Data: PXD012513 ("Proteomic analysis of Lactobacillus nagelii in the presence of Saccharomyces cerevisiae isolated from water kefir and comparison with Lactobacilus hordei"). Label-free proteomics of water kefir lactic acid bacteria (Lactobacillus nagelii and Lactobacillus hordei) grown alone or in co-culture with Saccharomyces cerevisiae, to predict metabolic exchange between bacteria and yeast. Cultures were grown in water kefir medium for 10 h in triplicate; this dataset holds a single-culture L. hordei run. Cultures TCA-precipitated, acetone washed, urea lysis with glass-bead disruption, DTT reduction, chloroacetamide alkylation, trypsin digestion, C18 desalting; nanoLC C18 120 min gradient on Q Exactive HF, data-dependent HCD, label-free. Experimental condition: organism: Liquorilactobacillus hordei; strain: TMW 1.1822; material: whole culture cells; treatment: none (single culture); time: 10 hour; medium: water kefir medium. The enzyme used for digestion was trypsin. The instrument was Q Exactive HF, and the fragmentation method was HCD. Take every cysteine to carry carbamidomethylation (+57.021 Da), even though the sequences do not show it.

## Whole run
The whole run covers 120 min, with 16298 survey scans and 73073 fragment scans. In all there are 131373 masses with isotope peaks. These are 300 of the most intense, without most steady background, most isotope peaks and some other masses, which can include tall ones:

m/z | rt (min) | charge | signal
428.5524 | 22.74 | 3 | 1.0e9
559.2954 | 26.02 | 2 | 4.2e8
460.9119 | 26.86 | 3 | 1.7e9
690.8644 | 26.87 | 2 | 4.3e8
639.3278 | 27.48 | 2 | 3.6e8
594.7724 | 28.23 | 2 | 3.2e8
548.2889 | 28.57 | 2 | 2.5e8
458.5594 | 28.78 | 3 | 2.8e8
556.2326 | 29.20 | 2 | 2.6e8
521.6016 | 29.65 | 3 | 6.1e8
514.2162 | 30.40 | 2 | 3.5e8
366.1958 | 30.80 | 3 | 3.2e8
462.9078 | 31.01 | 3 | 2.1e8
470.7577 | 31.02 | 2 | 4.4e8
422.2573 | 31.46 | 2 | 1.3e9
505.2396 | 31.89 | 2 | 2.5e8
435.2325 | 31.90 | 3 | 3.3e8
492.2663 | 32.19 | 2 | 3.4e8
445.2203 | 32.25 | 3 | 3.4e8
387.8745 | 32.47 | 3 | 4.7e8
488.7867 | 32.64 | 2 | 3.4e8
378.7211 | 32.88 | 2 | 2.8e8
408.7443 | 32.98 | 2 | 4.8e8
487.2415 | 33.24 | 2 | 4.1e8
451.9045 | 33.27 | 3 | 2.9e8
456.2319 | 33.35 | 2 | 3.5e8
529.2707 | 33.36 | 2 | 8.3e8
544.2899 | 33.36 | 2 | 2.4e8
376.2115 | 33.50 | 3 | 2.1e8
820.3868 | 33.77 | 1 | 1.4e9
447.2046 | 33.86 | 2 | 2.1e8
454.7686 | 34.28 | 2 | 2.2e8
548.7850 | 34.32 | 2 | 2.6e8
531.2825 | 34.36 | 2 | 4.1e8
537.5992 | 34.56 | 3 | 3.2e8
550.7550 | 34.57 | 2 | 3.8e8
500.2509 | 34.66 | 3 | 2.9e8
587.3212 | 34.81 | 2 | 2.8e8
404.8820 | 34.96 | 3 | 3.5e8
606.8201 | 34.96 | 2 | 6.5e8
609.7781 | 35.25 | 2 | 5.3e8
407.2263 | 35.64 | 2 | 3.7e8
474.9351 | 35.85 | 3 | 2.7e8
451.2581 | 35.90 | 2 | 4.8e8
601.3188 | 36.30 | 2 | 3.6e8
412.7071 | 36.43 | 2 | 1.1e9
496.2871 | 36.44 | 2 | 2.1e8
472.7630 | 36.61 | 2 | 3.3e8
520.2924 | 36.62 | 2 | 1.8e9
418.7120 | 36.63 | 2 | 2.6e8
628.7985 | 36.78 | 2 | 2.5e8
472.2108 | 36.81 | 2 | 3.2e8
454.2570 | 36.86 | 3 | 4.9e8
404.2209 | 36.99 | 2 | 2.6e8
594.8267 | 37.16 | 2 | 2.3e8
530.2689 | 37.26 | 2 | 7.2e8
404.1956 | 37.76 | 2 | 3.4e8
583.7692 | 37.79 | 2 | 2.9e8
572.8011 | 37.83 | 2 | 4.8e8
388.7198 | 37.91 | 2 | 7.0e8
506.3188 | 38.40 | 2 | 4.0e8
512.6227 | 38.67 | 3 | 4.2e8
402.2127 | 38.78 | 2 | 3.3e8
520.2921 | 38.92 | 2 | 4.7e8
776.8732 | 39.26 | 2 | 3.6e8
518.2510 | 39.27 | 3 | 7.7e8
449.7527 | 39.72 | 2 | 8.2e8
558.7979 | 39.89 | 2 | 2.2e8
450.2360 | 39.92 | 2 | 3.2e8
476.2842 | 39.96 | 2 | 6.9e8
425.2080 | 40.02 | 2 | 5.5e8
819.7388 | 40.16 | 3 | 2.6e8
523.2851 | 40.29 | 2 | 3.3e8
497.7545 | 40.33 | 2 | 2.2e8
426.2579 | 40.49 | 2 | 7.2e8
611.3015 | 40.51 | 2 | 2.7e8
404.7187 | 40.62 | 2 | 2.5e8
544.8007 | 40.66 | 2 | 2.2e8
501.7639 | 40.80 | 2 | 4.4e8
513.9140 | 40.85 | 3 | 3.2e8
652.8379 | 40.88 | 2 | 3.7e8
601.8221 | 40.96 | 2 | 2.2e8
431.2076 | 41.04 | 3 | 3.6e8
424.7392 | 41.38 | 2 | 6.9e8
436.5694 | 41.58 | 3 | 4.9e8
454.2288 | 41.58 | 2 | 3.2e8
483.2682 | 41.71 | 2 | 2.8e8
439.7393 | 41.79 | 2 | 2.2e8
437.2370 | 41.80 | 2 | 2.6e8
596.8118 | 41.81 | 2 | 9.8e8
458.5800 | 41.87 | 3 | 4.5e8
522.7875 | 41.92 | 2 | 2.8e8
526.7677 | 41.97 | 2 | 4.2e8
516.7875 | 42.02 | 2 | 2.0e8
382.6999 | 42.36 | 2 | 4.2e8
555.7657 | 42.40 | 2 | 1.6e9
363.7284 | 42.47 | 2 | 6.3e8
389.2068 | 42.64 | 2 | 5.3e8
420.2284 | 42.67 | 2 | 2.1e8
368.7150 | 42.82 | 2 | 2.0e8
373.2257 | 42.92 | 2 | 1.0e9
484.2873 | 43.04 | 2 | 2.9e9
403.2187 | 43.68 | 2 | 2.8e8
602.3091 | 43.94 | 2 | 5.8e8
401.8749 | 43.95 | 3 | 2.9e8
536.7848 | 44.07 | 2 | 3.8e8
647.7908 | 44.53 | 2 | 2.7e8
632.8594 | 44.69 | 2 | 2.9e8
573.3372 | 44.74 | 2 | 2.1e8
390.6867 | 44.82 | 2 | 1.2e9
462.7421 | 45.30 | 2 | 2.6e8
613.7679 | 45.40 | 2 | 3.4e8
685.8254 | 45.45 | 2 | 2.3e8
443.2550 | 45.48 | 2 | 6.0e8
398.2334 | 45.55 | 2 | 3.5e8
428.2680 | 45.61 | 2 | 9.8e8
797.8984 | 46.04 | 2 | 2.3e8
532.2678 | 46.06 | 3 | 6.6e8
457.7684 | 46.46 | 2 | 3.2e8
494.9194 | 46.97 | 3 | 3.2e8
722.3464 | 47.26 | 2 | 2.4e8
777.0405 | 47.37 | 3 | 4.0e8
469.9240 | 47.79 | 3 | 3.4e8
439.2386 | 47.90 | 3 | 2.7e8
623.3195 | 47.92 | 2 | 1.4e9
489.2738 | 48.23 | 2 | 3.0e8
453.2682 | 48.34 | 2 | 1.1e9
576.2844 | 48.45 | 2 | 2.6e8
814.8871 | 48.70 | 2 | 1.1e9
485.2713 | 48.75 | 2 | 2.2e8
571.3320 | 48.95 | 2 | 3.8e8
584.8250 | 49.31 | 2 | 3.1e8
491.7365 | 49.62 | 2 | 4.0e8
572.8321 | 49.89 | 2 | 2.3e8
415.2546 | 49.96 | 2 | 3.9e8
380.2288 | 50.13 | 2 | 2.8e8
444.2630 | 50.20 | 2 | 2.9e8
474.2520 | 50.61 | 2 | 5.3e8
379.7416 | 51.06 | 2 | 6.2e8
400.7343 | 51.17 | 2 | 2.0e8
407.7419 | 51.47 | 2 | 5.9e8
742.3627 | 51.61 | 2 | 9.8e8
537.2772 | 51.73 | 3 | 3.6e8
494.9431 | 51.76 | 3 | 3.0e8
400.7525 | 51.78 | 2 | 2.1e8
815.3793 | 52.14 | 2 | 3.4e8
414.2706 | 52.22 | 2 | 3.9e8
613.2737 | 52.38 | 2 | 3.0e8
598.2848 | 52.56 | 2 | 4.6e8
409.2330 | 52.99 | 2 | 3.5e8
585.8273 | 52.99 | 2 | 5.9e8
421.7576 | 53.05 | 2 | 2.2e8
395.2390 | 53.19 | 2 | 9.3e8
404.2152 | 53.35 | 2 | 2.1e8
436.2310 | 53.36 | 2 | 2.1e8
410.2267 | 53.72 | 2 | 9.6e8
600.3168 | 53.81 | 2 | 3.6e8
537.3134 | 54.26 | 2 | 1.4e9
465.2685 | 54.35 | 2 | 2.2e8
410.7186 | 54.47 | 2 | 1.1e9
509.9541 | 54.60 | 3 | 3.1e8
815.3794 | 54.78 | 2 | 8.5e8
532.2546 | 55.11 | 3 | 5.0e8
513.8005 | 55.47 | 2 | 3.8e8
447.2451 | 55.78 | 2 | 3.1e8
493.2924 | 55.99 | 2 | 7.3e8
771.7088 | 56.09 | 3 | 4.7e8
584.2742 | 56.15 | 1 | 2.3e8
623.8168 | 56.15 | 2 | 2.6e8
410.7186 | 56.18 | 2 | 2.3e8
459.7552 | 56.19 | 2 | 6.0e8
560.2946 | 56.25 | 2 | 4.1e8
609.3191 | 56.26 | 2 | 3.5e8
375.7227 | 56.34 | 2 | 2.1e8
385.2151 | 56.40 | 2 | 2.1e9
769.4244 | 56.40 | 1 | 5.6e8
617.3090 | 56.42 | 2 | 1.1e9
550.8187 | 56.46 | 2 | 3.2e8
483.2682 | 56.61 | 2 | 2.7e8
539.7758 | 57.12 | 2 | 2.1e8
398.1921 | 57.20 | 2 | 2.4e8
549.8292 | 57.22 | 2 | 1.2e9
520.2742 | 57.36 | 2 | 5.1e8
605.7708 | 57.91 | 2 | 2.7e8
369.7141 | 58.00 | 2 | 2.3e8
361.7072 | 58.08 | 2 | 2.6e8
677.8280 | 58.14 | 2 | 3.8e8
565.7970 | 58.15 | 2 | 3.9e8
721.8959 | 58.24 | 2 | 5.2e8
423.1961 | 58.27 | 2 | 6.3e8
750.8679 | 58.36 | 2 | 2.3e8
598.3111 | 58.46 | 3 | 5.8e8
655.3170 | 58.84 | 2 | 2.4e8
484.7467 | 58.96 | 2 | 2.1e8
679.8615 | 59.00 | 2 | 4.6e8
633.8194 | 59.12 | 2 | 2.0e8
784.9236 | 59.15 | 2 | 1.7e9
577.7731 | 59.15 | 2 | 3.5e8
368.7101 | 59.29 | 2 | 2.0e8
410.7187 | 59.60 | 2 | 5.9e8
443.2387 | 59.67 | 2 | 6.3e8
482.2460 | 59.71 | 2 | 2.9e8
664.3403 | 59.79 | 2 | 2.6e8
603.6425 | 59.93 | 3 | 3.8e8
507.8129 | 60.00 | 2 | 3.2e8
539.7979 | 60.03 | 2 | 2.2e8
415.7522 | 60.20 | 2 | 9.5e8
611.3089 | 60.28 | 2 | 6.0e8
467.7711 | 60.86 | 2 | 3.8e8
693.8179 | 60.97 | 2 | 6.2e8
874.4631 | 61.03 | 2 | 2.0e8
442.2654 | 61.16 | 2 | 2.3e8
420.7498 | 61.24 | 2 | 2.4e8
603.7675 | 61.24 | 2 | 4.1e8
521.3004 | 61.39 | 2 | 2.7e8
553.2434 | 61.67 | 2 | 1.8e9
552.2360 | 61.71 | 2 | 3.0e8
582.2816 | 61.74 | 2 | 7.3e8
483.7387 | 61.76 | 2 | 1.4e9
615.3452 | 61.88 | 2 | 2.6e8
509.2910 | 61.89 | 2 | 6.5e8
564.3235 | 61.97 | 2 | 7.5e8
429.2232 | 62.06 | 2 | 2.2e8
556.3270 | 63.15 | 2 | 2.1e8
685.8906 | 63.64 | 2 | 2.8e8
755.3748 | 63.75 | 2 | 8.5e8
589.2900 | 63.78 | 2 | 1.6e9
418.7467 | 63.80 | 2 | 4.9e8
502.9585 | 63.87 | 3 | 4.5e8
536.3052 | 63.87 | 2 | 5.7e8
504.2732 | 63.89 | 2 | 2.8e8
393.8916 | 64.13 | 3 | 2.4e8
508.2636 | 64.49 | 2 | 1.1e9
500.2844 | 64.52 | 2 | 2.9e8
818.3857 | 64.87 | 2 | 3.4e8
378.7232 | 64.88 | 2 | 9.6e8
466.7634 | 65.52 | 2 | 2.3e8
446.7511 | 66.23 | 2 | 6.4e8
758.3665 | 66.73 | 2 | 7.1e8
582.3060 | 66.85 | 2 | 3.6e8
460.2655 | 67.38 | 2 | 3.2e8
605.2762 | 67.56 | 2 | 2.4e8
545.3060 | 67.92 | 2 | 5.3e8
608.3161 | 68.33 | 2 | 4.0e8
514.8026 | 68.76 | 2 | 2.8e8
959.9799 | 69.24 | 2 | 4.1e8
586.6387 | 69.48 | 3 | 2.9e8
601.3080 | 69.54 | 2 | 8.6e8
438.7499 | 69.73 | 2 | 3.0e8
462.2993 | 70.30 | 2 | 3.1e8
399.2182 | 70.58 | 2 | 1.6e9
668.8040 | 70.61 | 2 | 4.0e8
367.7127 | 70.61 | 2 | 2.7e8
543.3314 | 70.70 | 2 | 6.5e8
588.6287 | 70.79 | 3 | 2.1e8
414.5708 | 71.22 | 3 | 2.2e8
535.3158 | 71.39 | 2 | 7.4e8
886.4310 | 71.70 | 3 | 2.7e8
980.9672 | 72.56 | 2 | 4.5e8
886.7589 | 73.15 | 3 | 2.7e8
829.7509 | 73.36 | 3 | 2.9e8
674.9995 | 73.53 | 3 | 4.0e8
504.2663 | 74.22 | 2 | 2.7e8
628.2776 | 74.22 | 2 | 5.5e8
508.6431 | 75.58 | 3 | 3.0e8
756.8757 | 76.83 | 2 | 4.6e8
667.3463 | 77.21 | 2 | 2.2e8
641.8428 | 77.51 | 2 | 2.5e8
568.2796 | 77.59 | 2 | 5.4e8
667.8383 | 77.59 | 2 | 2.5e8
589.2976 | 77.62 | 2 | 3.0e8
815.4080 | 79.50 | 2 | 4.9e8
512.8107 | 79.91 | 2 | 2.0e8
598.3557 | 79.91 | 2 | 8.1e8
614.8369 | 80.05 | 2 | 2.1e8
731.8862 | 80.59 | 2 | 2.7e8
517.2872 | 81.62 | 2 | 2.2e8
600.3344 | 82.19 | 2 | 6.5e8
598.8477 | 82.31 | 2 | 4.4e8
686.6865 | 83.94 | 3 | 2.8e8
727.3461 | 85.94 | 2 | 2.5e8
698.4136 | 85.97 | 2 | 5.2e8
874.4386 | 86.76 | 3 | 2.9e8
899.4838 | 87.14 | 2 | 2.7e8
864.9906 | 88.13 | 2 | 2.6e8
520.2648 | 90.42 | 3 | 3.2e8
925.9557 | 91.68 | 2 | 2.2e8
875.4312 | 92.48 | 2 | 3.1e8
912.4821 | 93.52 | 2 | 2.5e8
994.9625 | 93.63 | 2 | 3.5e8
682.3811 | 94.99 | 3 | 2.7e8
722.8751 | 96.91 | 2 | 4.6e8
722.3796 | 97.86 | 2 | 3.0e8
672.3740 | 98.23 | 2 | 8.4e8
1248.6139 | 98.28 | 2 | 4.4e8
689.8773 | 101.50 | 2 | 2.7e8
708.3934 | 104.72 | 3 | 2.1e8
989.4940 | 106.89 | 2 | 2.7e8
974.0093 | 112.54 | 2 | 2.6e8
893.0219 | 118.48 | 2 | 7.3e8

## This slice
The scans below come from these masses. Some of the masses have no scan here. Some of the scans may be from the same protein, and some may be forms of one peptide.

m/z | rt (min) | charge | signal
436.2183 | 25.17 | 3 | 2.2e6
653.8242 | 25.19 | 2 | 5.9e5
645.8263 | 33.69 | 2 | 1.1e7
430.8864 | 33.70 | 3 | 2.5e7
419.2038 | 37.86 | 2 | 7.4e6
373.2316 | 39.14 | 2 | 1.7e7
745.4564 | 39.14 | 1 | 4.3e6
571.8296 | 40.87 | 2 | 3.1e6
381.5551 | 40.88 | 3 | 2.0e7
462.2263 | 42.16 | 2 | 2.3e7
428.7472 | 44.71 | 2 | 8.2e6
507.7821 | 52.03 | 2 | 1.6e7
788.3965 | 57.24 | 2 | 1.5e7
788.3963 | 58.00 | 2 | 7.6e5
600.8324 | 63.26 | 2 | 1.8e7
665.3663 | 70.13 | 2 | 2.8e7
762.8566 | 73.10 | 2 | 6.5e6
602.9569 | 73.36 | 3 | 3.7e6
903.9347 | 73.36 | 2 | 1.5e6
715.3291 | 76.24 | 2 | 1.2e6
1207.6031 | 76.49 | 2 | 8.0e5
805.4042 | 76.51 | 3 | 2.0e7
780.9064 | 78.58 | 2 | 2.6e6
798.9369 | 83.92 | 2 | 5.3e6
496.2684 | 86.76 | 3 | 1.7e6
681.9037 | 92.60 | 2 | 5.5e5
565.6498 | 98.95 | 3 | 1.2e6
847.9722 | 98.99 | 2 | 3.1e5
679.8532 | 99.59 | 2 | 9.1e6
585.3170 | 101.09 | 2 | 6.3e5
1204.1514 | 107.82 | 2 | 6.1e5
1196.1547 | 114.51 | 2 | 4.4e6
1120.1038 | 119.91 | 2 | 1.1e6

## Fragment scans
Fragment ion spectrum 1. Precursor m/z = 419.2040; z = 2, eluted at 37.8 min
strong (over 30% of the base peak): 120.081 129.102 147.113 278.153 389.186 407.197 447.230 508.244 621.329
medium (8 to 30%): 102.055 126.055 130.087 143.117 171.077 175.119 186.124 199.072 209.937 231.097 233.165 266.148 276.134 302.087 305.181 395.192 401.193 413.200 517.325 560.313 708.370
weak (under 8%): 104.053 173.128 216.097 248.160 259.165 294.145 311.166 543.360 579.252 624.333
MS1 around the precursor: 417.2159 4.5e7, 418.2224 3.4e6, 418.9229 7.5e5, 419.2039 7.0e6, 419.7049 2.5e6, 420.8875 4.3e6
Matched peaks: 147.11: y1, 278.15: y2, 407.20: y3, 508.24: y4, 621.33: y5, 311.17: y5^2, 129.10: y1-H2O, 130.09: y1-NH3, 389.19: y3-H2O, 199.07: b2-H2O, 413.20: b4-H2O, 102.06: a1, 231.10: internal TE, 104.05: imm M
Hits:
1) ESLTEMK (confident)

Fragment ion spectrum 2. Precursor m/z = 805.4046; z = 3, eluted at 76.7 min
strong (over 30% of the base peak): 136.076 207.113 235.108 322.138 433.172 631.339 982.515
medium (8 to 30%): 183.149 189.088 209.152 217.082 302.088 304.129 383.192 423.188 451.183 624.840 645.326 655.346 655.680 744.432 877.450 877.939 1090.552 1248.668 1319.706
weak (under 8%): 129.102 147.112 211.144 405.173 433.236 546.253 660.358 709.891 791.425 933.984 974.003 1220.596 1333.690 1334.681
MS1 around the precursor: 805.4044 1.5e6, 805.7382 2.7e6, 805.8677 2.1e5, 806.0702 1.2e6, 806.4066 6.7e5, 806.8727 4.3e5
Matched peaks: 147.11: y1, 433.24: y5, 631.34: y7, 744.43: y8, 1248.67: y13, 624.84: y13^2, 1319.71: y14, 660.36: y14^2, 709.89: y15^2, 791.43: y16^2, 877.45: y18^2, 933.98: y19^2, 982.52: y20^2, 1090.55: y22^2, 235.11: b2, 322.14: b3, 451.18: b4, 129.10: y1-H2O, 974.00: y20-NH3^2, 304.13: b3-H2O, 433.17: b4-H2O, 207.11: a2, 423.19: a4, 183.15: internal PL-CO, 189.09: internal SE-CO, 211.14: internal PL, 217.08: internal SE, 383.19: internal PLGD, 546.25: internal PLGDY, 645.33: internal PLGDYV, 136.08: imm Y
Hits:
1) YASEPLGDYVAGPNHVLPTGGTAK (confident)

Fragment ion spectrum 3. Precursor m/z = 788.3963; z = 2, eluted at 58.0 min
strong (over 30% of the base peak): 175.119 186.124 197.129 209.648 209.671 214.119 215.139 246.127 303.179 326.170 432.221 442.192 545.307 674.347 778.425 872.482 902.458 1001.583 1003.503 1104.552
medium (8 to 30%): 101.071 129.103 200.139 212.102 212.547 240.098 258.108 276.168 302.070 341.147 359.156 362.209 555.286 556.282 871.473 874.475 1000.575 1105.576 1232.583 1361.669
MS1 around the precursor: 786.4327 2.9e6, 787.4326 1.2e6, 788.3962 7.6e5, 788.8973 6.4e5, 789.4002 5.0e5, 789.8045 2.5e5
Matched peaks: 175.12: y1, 303.18: y2, 432.22: y3, 545.31: y4, 1003.50: y8, 1104.55: y9, 1361.67: y11, 215.14: b2, 674.35: b6, 902.46: b8, 197.13: b2-H2O, 326.17: b3-H2O, 555.29: b5-H2O, 341.15: internal TEQ-H2O, 359.16: internal TEQ, 101.07: imm Q
Hits:
1) LTEQTTDLEIEQR (confident)

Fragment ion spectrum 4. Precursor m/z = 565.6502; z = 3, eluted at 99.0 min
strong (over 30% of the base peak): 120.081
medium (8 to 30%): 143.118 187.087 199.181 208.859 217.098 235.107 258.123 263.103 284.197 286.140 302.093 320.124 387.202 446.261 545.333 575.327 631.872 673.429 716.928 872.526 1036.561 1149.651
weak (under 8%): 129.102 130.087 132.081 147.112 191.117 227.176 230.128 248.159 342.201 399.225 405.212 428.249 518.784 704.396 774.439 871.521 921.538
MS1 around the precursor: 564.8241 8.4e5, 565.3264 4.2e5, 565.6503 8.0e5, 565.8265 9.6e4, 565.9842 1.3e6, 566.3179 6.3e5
Matched peaks: 147.11: y1, 248.16: y2, 446.26: y4, 545.33: y5, 673.43: y6, 921.54: y8, 1036.56: y9, 518.78: y9^2, 1149.65: y10, 575.33: y10^2, 631.87: y11^2, 716.93: y13^2, 774.44: y14^2, 263.10: b2, 320.12: b3, 129.10: y1-H2O, 130.09: y1-NH3, 428.25: y4-H2O, 235.11: a2, 199.18: internal IL-CO, 227.18: internal IL, 284.20: internal GIL, 286.14: internal DGI, 342.20: internal LLD, 399.23: internal DGIL, 120.08: imm F
Hits:
1) FDGILLDTFKVPTTK (confident)

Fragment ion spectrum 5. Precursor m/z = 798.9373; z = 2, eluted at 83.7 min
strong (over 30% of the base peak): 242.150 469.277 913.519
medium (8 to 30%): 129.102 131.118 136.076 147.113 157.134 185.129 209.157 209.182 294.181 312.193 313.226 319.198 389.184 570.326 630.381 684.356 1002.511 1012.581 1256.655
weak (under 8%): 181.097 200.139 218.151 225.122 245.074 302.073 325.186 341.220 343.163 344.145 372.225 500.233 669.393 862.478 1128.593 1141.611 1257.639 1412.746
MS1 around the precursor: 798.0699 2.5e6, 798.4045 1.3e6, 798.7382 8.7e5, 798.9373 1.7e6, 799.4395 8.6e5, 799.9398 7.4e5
Matched peaks: 147.11: y1, 372.23: y3, 469.28: y4, 570.33: y5, 669.39: y6, 913.52: y8, 1012.58: y9, 1256.66: y11, 1412.75: y13, 185.13: b2, 242.15: b3, 341.22: b4, 684.36: b7, 1128.59: b11, 129.10: y1-H2O, 157.13: a2, 343.16: internal AGVD, 344.15: internal VDE
Hits:
1) IAGVDEVIMVTPPQK (confident)

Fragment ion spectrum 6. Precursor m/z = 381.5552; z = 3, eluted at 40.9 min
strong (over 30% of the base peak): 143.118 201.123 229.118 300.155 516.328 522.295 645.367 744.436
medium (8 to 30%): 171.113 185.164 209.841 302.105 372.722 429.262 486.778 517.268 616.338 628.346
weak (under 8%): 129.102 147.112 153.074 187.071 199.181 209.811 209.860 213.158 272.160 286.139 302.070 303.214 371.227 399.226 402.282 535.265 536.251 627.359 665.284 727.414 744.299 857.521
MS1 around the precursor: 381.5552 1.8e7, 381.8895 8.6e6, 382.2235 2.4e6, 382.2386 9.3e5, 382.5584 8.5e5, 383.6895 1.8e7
Matched peaks: 147.11: y1, 303.21: y2, 402.28: y3, 516.33: y4, 645.37: y5, 744.44: y6, 372.72: y6^2, 857.52: y7, 429.26: y7^2, 486.78: y8^2, 522.30: y9^2, 171.11: b2, 286.14: b3, 399.23: b4, 129.10: y1-H2O, 627.36: y5-H2O, 628.35: y5-NH3, 727.41: y6-NH3, 143.12: a2, 371.23: a4, 185.16: internal IV-CO, 187.07: internal AD, 201.12: internal DI-CO, 213.16: internal IV, 229.12: internal DI, 300.16: internal ADI
Hits:
1) VADIVENVRK (confident)

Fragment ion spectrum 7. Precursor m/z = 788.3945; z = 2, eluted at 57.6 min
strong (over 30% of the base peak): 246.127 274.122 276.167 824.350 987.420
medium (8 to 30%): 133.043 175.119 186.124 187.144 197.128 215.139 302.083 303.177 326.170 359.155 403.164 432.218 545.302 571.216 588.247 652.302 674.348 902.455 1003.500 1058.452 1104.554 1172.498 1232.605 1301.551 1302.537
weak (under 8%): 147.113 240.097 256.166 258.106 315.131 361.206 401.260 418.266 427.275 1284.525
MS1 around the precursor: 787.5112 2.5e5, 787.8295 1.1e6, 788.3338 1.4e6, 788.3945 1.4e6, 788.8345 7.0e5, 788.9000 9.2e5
The same precursor as scan 3 and at about the same time. The peaks in common include scan 3's b6, b8, y1, y2, y3, y4, y8 and y9.
Matched peaks: 175.12: y1, 303.18: y2, 432.22: y3, 545.30: y4, 1003.50: y8, 1104.55: y9, 1232.61: y10, 215.14: b2, 674.35: b6, 902.46: b8, 197.13: b2-H2O, 326.17: b3-H2O, 187.14: a2, 359.16: internal TEQ
Hits:
1) LTEQTTDLEIEQR (confident)
Likely co-fragmented peptide: CIENAYGDNFDTR (2+, m/z 787.83): 274.12: b2, 276.17: y2, 403.16: b3, 588.25: b5, 652.30: y5, 824.35: y7, 987.42: y8, 1058.45: y9, 1172.50: y10

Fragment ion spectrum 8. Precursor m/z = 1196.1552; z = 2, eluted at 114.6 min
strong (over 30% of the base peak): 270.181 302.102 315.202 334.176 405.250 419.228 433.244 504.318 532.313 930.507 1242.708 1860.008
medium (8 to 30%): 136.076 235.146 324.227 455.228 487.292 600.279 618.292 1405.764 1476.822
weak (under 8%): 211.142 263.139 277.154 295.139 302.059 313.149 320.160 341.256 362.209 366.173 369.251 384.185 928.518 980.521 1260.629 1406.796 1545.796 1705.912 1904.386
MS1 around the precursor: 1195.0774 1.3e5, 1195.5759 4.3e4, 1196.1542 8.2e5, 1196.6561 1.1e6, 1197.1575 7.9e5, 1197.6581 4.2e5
Matched peaks: 315.20: y3, 1242.71: y12, 1405.76: y13, 1476.82: y14, 1705.91: y17, 1860.01: y19, 930.51: y19^2, 270.18: b3, 433.24: b4, 532.31: b5, 405.25: a4, 504.32: a5, 211.14: internal LP, 235.15: internal YV-CO, 263.14: internal YV, 277.15: internal IY, 313.15: internal PGGT, 334.18: internal GIY, 384.19: internal PGGTA, 136.08: imm Y
Hits:
1) VGIYVPGGTAAYPSTILMTALPAK (probable)

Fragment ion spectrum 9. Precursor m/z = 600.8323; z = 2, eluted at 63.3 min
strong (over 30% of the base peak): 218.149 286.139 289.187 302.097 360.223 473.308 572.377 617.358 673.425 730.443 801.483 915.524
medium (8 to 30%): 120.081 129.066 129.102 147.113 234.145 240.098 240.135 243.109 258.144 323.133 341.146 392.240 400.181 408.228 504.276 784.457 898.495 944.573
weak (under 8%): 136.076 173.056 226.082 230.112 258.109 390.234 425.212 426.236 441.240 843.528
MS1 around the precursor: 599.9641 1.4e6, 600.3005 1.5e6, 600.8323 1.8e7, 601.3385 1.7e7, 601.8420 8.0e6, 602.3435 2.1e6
Matched peaks: 147.11: y1, 218.15: y2, 289.19: y3, 360.22: y4, 473.31: y5, 572.38: y6, 673.43: y7, 801.48: y8, 915.52: y9, 173.06: b2, 286.14: b3, 400.18: b4, 129.10: y1-H2O, 784.46: y8-NH3, 392.24: y8-H2O^2, 898.50: y9-NH3, 258.14: a3, 230.11: internal QT, 243.11: internal NQ
Hits:
1) DGINQTVLAAAK (confident)
Likely co-fragmented peptide: EQTILLNGVSK (2+, m/z 601.34): 234.15: y2, 258.11: b2, 390.23: y4, 504.28: y5, 617.36: y6, 730.44: y7, 843.53: y8, 944.57: y9

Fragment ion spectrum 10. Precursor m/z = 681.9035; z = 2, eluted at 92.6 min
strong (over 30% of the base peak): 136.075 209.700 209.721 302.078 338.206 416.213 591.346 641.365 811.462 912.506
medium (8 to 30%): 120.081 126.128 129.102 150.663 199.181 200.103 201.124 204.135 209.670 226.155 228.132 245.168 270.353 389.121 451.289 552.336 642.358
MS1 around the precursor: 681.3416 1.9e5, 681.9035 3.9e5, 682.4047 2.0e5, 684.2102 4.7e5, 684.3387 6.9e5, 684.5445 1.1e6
Matched peaks: 204.14: y2, 416.21: y4, 641.37: y6, 811.46: y8, 912.51: y9, 338.21: b3, 451.29: b4, 552.34: b5, 129.10: y1-H2O, 591.35: b6-H2O, 226.16: internal PK
Hits:
1) (pyro)-QILLTGIPKPDGK (confident)

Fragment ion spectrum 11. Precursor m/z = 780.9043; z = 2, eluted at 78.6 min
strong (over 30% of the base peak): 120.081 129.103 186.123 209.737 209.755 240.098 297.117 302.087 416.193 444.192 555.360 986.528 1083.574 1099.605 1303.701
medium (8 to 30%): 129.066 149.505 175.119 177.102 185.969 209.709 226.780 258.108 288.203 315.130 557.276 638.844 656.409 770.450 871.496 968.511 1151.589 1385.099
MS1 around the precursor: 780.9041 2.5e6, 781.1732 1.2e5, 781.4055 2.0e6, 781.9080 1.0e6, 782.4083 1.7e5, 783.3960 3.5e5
Matched peaks: 175.12: y1, 288.20: y2, 555.36: y5, 656.41: y6, 770.45: y7, 871.50: y8, 986.53: y9, 1099.61: y10, 1303.70: y12, 258.11: b2, 315.13: b3, 968.51: y9-H2O, 240.10: b2-H2O, 297.12: b3-H2O, 444.19: b4-H2O, 557.28: b5-H2O, 120.08: imm F
Hits:
1) EQGFIDTNTPGIIR (confident)

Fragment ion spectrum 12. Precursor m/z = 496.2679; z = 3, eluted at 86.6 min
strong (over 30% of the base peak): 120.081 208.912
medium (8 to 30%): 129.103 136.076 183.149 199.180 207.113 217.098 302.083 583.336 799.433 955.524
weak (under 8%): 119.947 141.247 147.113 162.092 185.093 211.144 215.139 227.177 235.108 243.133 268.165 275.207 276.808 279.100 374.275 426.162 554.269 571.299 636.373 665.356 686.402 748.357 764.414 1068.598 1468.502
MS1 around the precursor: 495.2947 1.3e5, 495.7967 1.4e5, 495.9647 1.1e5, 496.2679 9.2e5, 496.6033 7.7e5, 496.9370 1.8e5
Matched peaks: 147.11: y1, 275.21: y2, 374.28: y3, 636.37: y5, 799.43: y6, 955.52: y8, 1068.60: y9, 583.34: y10^2, 235.11: b2, 129.10: y1-H2O, 217.10: b2-H2O, 571.30: b6-H2O, 207.11: a2, 183.15: internal PL-CO, 185.09: internal SP, 211.14: internal PL, 268.17: internal PLG, 279.10: internal YD, 120.08: imm F, 136.08: imm Y
Hits:
1) FSSPLGVYDFVKK (confident)

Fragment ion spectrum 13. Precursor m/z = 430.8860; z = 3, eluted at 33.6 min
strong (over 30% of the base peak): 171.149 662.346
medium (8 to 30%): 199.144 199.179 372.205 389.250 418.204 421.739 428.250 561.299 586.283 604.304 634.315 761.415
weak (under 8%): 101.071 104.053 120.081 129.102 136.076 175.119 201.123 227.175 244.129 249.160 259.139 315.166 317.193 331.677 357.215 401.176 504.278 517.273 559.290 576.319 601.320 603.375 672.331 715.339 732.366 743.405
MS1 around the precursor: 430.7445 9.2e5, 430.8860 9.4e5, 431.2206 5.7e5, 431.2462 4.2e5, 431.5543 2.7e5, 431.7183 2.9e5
Matched peaks: 175.12: y1, 418.20: y3, 517.27: y4, 259.14: y4^2, 604.30: y5, 732.37: y6, 244.13: b2, 357.22: b3, 428.25: b4, 559.29: b5, 401.18: y3-NH3, 715.34: y6-NH3, 315.17: internal QSV, 101.07: imm Q, 104.05: imm M
Hits:
1) KDIAMQSVNER (confident)
Likely co-fragmented peptide: VVTGDITR (2+, m/z 430.75): 199.14: b2, 389.25: y3, 504.28: y4, 561.30: y5, 662.35: y6, 761.42: y7

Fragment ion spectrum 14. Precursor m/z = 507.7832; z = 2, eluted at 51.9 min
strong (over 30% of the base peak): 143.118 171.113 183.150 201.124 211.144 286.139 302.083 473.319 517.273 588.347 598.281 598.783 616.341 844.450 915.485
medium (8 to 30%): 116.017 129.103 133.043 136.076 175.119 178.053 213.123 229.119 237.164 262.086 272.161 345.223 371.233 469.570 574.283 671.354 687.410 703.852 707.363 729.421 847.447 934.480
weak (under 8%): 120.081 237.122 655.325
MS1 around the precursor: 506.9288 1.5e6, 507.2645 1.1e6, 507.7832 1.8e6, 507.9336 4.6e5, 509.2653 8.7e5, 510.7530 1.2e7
Compared with scan 6, the neutral mass is about 128.09 Da lighter. The peaks in common include scan 6's b2 and b3. Shifted by that mass: scan 6's y2 to 175.12 (y1 here), y5 to 517.27 (y4 here), y6 to 616.34 (y5 here), y7 to 729.42 (y6 here).
Matched peaks: 175.12: y1, 517.27: y4, 616.34: y5, 729.42: y6, 844.45: y7, 915.49: y8, 171.11: b2, 286.14: b3, 143.12: a2
Hits:
1) VADIVENVR (confident)

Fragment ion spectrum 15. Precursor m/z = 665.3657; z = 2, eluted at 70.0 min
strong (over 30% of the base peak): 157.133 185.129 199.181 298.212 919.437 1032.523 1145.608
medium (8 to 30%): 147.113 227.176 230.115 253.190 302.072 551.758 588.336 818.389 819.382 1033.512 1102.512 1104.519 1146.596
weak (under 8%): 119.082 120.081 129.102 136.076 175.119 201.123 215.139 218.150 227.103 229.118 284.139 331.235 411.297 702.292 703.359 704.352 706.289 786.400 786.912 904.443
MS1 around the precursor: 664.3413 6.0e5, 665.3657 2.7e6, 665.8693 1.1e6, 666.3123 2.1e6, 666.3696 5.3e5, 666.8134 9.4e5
Matched peaks: 147.11: y1, 218.15: y2, 331.24: y3, 588.34: y5, 703.36: y6, 818.39: y7, 919.44: y8, 1032.52: y9, 1145.61: y10, 185.13: b2, 298.21: b3, 411.30: b4, 129.10: y1-H2O, 201.12: y2-NH3, 157.13: a2, 199.18: internal IL-CO, 215.14: internal IT, 227.18: internal IL
Hits:
1) AILITDDEQLAK (confident)

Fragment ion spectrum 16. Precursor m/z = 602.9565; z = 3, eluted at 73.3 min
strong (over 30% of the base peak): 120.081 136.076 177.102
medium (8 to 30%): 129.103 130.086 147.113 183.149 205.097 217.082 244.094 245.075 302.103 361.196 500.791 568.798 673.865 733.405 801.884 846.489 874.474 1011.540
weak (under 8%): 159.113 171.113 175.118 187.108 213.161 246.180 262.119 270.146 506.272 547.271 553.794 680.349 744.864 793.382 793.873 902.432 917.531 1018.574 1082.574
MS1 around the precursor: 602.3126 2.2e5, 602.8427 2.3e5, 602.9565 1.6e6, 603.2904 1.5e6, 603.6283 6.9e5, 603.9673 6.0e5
Matched peaks: 147.11: y1, 246.18: y2, 874.47: y7, 1011.54: y8, 506.27: y8^2, 1082.57: y9, 680.35: y11^2, 744.86: y12^2, 801.88: y13^2, 205.10: b2, 129.10: y1-H2O, 130.09: y1-NH3, 793.38: y13-NH3^2, 177.10: a2, 213.16: internal LV, 244.09: internal NE, 262.12: internal FN, 120.08: imm F, 136.08: imm Y
Hits:
1) GFNENYAHQMQQLVK (confident)

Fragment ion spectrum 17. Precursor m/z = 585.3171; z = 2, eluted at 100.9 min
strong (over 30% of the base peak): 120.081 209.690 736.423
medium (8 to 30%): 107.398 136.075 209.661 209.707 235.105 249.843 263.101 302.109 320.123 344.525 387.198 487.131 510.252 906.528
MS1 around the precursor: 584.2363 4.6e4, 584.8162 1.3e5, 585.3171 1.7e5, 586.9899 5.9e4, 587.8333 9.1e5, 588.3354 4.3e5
Matched peaks: 510.25: y4, 736.42: y6, 906.53: y8, 263.10: b2, 320.12: b3, 302.11: b3-H2O, 235.11: a2, 120.08: imm F
Hits:
1) FDGILLDTFK picked at isotope +1 (likely)

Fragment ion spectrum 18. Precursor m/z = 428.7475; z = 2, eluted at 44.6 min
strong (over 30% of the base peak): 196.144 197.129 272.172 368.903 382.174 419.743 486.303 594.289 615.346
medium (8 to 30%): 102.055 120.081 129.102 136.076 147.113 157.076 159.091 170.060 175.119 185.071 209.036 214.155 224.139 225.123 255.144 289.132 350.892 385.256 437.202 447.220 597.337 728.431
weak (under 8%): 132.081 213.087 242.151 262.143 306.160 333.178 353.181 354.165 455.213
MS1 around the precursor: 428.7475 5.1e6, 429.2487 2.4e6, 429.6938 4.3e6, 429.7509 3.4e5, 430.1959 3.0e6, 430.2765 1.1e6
Matched peaks: 175.12: y1, 272.17: y2, 385.26: y3, 486.30: y4, 615.35: y5, 728.43: y6, 242.15: b2, 255.14: y2-NH3, 597.34: y5-H2O, 224.14: b2-H2O, 225.12: b2-NH3, 353.18: b3-H2O, 354.17: b3-NH3, 455.21: b4-NH3, 214.16: a2, 419.74: p-H2O^2, 102.06: imm E
Hits:
1) QLETLPR (confident)

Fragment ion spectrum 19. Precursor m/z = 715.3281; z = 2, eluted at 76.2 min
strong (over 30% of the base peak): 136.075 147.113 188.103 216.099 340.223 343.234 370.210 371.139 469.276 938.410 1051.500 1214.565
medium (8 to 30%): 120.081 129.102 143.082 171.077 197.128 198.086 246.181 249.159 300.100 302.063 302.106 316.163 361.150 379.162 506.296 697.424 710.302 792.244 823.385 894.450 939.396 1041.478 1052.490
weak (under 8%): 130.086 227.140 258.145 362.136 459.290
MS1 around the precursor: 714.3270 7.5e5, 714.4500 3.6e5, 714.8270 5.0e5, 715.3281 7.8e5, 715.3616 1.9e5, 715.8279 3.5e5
Matched peaks: 147.11: y1, 710.30: y6, 823.39: y7, 938.41: y8, 1051.50: y9, 1214.57: y10, 216.10: b2, 379.16: b3, 129.10: y1-H2O, 130.09: y1-NH3, 258.15: y2-H2O, 198.09: b2-H2O, 361.15: b3-H2O, 362.14: b3-NH3, 188.10: a2, 136.08: imm Y
Hits:
1) NTYLDLSSEMEK (confident)

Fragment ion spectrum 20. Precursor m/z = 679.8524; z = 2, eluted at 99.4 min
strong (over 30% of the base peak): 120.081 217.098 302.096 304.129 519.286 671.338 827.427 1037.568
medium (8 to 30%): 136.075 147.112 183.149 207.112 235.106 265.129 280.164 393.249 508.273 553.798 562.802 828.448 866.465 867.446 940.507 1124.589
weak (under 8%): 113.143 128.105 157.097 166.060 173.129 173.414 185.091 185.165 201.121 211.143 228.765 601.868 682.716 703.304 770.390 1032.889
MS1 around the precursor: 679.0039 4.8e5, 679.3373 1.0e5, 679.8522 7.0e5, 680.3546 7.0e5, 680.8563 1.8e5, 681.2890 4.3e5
Against scan 12, this peptide measures about 128.09 Da lighter. Shared peaks include scan 12's b2 and y1. Shifted by that mass, divided by the ion's charge: scan 12's y5 to 508.27 (y4 here), y6 to 671.34 (y5 here), y8 to 827.43 (y7 here), y9 to 940.51 (y8 here), y10^2 to 519.29 (y9^2 here).
Matched peaks: 147.11: y1, 393.25: y3, 508.27: y4, 671.34: y5, 827.43: y7, 940.51: y8, 1037.57: y9, 519.29: y9^2, 1124.59: y10, 562.80: y10^2, 235.11: b2, 553.80: y10-H2O^2, 217.10: b2-H2O, 304.13: b3-H2O, 207.11: a2, 157.10: internal GV, 183.15: internal PL-CO, 185.09: internal SP, 211.14: internal PL, 120.08: imm F, 136.08: imm Y
Hits:
1) FSSPLGVYDFVK (confident)

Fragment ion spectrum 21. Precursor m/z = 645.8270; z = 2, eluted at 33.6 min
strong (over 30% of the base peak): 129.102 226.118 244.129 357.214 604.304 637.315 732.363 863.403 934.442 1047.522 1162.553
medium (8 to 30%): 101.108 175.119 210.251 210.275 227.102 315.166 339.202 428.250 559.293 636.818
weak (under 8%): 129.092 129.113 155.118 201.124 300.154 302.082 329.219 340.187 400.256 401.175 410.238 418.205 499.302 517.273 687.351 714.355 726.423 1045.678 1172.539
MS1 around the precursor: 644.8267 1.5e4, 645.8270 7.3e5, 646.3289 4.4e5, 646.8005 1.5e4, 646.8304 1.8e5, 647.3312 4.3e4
Same neutral mass as scan 13, in a different charge state and at about the same time. The peaks in common include scan 13's b3, b4, b5, y1, y3, y4, y5 and y6.
Matched peaks: 175.12: y1, 418.21: y3, 517.27: y4, 604.30: y5, 732.36: y6, 863.40: y7, 934.44: y8, 1047.52: y9, 1162.55: y10, 244.13: b2, 357.21: b3, 428.25: b4, 559.29: b5, 687.35: b6, 401.18: y3-NH3, 714.36: y6-H2O, 226.12: b2-H2O, 227.10: b2-NH3, 339.20: b3-H2O, 340.19: b3-NH3, 410.24: b4-H2O, 101.11: a1, 329.22: a3, 400.26: a4, 636.82: p-H2O^2, 637.32: p-NH3^2, 300.15: internal DIA, 315.17: internal QSV, 129.11: imm R
Hits:
1) KDIAMQSVNER (confident)

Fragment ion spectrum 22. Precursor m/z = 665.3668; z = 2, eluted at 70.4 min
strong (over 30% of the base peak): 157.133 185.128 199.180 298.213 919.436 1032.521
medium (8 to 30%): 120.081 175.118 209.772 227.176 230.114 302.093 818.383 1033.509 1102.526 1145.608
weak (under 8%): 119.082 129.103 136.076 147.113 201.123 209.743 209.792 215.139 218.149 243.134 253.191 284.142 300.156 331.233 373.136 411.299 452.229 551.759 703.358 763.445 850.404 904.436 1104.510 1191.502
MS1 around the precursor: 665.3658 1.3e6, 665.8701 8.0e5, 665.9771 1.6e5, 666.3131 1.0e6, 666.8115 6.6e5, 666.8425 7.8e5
Same precursor as scan 15 and at about the same time. Shared peaks include that scan's y1, y2, y3, y6, y7, y8, y9 and y10.
Matched peaks: 147.11: y1, 218.15: y2, 331.23: y3, 703.36: y6, 818.38: y7, 919.44: y8, 1032.52: y9, 1145.61: y10, 185.13: b2, 298.21: b3, 411.30: b4, 129.10: y1-H2O, 201.12: y2-NH3, 157.13: a2, 199.18: internal IL-CO, 215.14: internal IT, 227.18: internal IL, 373.14: internal DEQ
Hits:
1) AILITDDEQLAK (confident)

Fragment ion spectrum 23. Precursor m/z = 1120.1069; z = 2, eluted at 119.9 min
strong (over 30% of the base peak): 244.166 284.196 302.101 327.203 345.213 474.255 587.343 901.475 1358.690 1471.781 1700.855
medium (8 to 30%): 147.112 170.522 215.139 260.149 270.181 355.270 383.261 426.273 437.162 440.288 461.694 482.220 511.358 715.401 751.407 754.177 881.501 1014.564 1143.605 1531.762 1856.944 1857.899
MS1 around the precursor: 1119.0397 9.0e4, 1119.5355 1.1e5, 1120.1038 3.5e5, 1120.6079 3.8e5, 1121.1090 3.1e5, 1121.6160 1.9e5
Matched peaks: 147.11: y1, 244.17: y2, 345.21: y3, 474.26: y4, 587.34: y5, 715.40: y6, 901.48: y7, 1014.56: y8, 1143.61: y9, 1358.69: y11, 1471.78: y12, 1700.86: y14, 1856.94: y16, 284.20: b3, 383.26: b4, 440.29: b5, 881.50: b9, 327.20: y3-H2O, 751.41: b8-NH3, 355.27: a4, 270.18: internal GIV
Hits:
1) IGIVGVDNISQEIWQLETPK (confident)

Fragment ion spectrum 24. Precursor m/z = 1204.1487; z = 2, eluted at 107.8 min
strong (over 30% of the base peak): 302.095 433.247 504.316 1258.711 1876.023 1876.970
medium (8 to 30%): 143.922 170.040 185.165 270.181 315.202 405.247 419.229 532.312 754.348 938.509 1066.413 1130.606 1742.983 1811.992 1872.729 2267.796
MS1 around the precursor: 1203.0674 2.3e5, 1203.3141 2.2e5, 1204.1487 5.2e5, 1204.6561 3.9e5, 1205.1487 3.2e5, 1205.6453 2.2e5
Relative to scan 8, this peptide measures about 15.99 Da heavier. Recurring here: scan 8's b3, b4, b5 and y3. Moved by the same mass, divided by the ion's charge: scan 8's y12 to 1258.71, y19 to 1876.02, y19^2 to 938.51.
Matched peaks: 315.20: y3, 1258.71: y12, 1876.02: y19, 938.51: y19^2, 270.18: b3, 433.25: b4, 532.31: b5, 1811.99: y19-CH4SO, 504.32: a5
Hits:
1) VGIYVPGGTAAYPSTILM(ox)TALPAK (possible)

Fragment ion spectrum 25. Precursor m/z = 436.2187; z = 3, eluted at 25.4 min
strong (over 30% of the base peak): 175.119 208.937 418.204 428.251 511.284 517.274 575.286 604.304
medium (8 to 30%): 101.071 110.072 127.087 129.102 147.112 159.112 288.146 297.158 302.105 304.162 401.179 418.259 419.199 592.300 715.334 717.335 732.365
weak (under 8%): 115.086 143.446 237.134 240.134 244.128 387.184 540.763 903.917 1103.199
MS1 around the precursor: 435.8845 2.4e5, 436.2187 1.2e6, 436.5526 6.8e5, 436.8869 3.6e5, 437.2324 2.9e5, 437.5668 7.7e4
Compared with scan 21, this peptide measures about 15.99 Da heavier. The peaks in common include that scan's b2, b4, y1, y3, y4, y5 and y6. Moved by the same mass: scan 21's b5 to 575.29.
Matched peaks: 175.12: y1, 304.16: y2, 418.20: y3, 517.27: y4, 604.30: y5, 732.37: y6, 244.13: b2, 428.25: b4, 575.29: b5, 288.15: b5^2, 401.18: y3-NH3, 715.33: y6-NH3, 511.28: b5-CH4SO, 101.07: imm Q
Hits:
1) KDIAM(ox)QSVNER (confident)

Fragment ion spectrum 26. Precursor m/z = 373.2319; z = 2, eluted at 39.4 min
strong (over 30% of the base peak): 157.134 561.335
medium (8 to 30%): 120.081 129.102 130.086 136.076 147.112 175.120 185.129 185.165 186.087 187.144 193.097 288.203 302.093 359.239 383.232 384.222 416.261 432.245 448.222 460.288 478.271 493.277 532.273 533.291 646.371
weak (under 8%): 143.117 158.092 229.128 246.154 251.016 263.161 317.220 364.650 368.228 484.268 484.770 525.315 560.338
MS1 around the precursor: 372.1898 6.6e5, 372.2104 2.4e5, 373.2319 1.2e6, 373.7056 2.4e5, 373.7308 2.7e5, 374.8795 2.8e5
Matched peaks: 175.12: y1, 246.15: y2, 359.24: y3, 460.29: y4, 561.34: y5, 185.13: b2, 158.09: y1-NH3, 229.13: y2-NH3, 157.13: a2
Hits:
1) AITTLAR (confident)

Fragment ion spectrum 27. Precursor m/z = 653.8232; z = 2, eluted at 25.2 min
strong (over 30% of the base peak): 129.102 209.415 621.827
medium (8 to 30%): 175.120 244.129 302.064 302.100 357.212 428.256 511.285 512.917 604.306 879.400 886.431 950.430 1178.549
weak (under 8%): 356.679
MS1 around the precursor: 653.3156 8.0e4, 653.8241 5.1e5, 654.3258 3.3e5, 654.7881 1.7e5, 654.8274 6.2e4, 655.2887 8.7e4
Same neutral mass as scan 25, in a different charge state and at about the same time. Recurring here: scan 25's b2, b4, y1 and y5.
Matched peaks: 175.12: y1, 604.31: y5, 879.40: y7, 950.43: y8, 1178.55: y10, 244.13: b2, 357.21: b3, 428.26: b4, 511.29: b5-CH4SO, 621.83: p-CH4SO^2
Hits:
1) KDIAM(ox)QSVNER (confident)

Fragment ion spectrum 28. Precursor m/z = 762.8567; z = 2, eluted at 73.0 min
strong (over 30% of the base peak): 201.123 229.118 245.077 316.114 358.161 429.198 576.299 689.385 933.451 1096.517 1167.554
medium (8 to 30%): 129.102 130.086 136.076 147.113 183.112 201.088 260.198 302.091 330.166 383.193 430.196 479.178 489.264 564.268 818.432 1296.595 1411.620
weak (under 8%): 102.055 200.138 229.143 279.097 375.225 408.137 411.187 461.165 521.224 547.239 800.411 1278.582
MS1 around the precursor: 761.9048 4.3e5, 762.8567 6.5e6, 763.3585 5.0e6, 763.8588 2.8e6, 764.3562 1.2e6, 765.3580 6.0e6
Matched peaks: 147.11: y1, 260.20: y2, 375.23: y3, 489.26: y4, 576.30: y5, 689.39: y6, 818.43: y7, 933.45: y8, 1096.52: y9, 1167.55: y10, 1296.60: y11, 1411.62: y12, 229.12: b2, 358.16: b3, 429.20: b4, 129.10: y1-H2O, 130.09: y1-NH3, 800.41: y7-H2O, 1278.58: y11-H2O, 411.19: b4-H2O, 201.12: a2, 330.17: a3, 201.09: internal EA, 245.08: internal DE, 279.10: internal YD, 316.11: internal DEA, 408.14: internal YDE, 430.20: internal LSND, 479.18: internal DEAY, 521.22: internal YDEL, 102.06: imm E, 136.08: imm Y
Hits:
1) IDEAYDELSNDIK (confident)

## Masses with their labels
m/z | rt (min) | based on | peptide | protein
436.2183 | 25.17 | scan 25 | KDIAM(ox)QSVNER | hisD
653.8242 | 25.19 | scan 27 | KDIAM(ox)QSVNER | hisD
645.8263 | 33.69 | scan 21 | KDIAMQSVNER | hisD
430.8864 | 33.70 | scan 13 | KDIAMQSVNER | hisD
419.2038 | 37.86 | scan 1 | ESLTEMK | hisD
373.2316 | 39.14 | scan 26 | AITTLAR | hisD
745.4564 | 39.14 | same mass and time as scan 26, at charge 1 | AITTLAR | hisD
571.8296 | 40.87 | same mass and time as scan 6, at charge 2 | VADIVENVRK | hisD
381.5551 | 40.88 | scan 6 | VADIVENVRK | hisD
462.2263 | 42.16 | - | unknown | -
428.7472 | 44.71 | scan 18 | QLETLPR | hisD
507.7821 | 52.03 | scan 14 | VADIVENVR | hisD
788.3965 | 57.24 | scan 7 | LTEQTTDLEIEQR | hisD
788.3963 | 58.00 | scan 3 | LTEQTTDLEIEQR | hisD
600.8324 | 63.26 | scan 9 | DGINQTVLAAAK | hisD
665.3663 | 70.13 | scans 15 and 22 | AILITDDEQLAK | hisD
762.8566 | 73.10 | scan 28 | IDEAYDELSNDIK | hisD
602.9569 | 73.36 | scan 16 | GFNENYAHQMQQLVK | pyridoxal kinase (A0A3Q8C890)
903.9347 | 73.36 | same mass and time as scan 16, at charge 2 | GFNENYAHQMQQLVK | pyridoxal kinase (A0A3Q8C890)
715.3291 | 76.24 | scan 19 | NTYLDLSSEMEK | pyridoxal kinase (A0A3Q8C890)
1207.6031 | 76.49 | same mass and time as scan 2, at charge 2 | YASEPLGDYVAGPNHVLPTGGTAK | hisD
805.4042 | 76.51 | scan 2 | YASEPLGDYVAGPNHVLPTGGTAK | hisD
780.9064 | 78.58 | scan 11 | EQGFIDTNTPGIIR | hisD
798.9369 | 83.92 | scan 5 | IAGVDEVIMVTPPQK | hisD
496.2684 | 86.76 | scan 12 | FSSPLGVYDFVKK | hisD
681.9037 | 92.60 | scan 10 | (pyro)-QILLTGIPKPDGK | pyridoxal kinase (A0A3Q8C890)
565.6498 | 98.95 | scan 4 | FDGILLDTFKVPTTK | hisD
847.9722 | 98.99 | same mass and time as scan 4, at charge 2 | FDGILLDTFKVPTTK | hisD
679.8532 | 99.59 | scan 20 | FSSPLGVYDFVK | hisD
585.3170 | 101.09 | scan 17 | FDGILLDTFK picked at isotope +1 (uncertain) | hisD, if the peptide is right
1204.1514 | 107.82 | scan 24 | VGIYVPGGTAAYPSTILM(ox)TALPAK (uncertain) | hisD, if the peptide is right
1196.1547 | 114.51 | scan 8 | VGIYVPGGTAAYPSTILMTALPAK | hisD
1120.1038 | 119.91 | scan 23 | IGIVGVDNISQEIWQLETPK | pyridoxal kinase (A0A3Q8C890)

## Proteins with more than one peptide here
- Scans 1, 2, 3, 4, 5, 6, 7, 8, 9, 11, 12, 13, 14, 15, 18, 20, 21, 22, 25, 26, 27 and 28: 17 peptides of Histidinol dehydrogenase (hisD, A0A3Q8CKL1, Liquorilactobacillus hordei). These scans cover residues 6-12, 18-40, 53-80, 99-112, 122-172, 263-274, 283-300, 349-385 and 402-408 of its 428 residues. Scans 17 and 24 may belong here too.
- Scans 10, 16, 19 and 23: 4 peptides of pyridoxal kinase (BSQ49_00150, A0A3Q8C890, Liquorilactobacillus hordei). These scans cover residues 51-62, 118-132 and 177-209 of its 279 residues.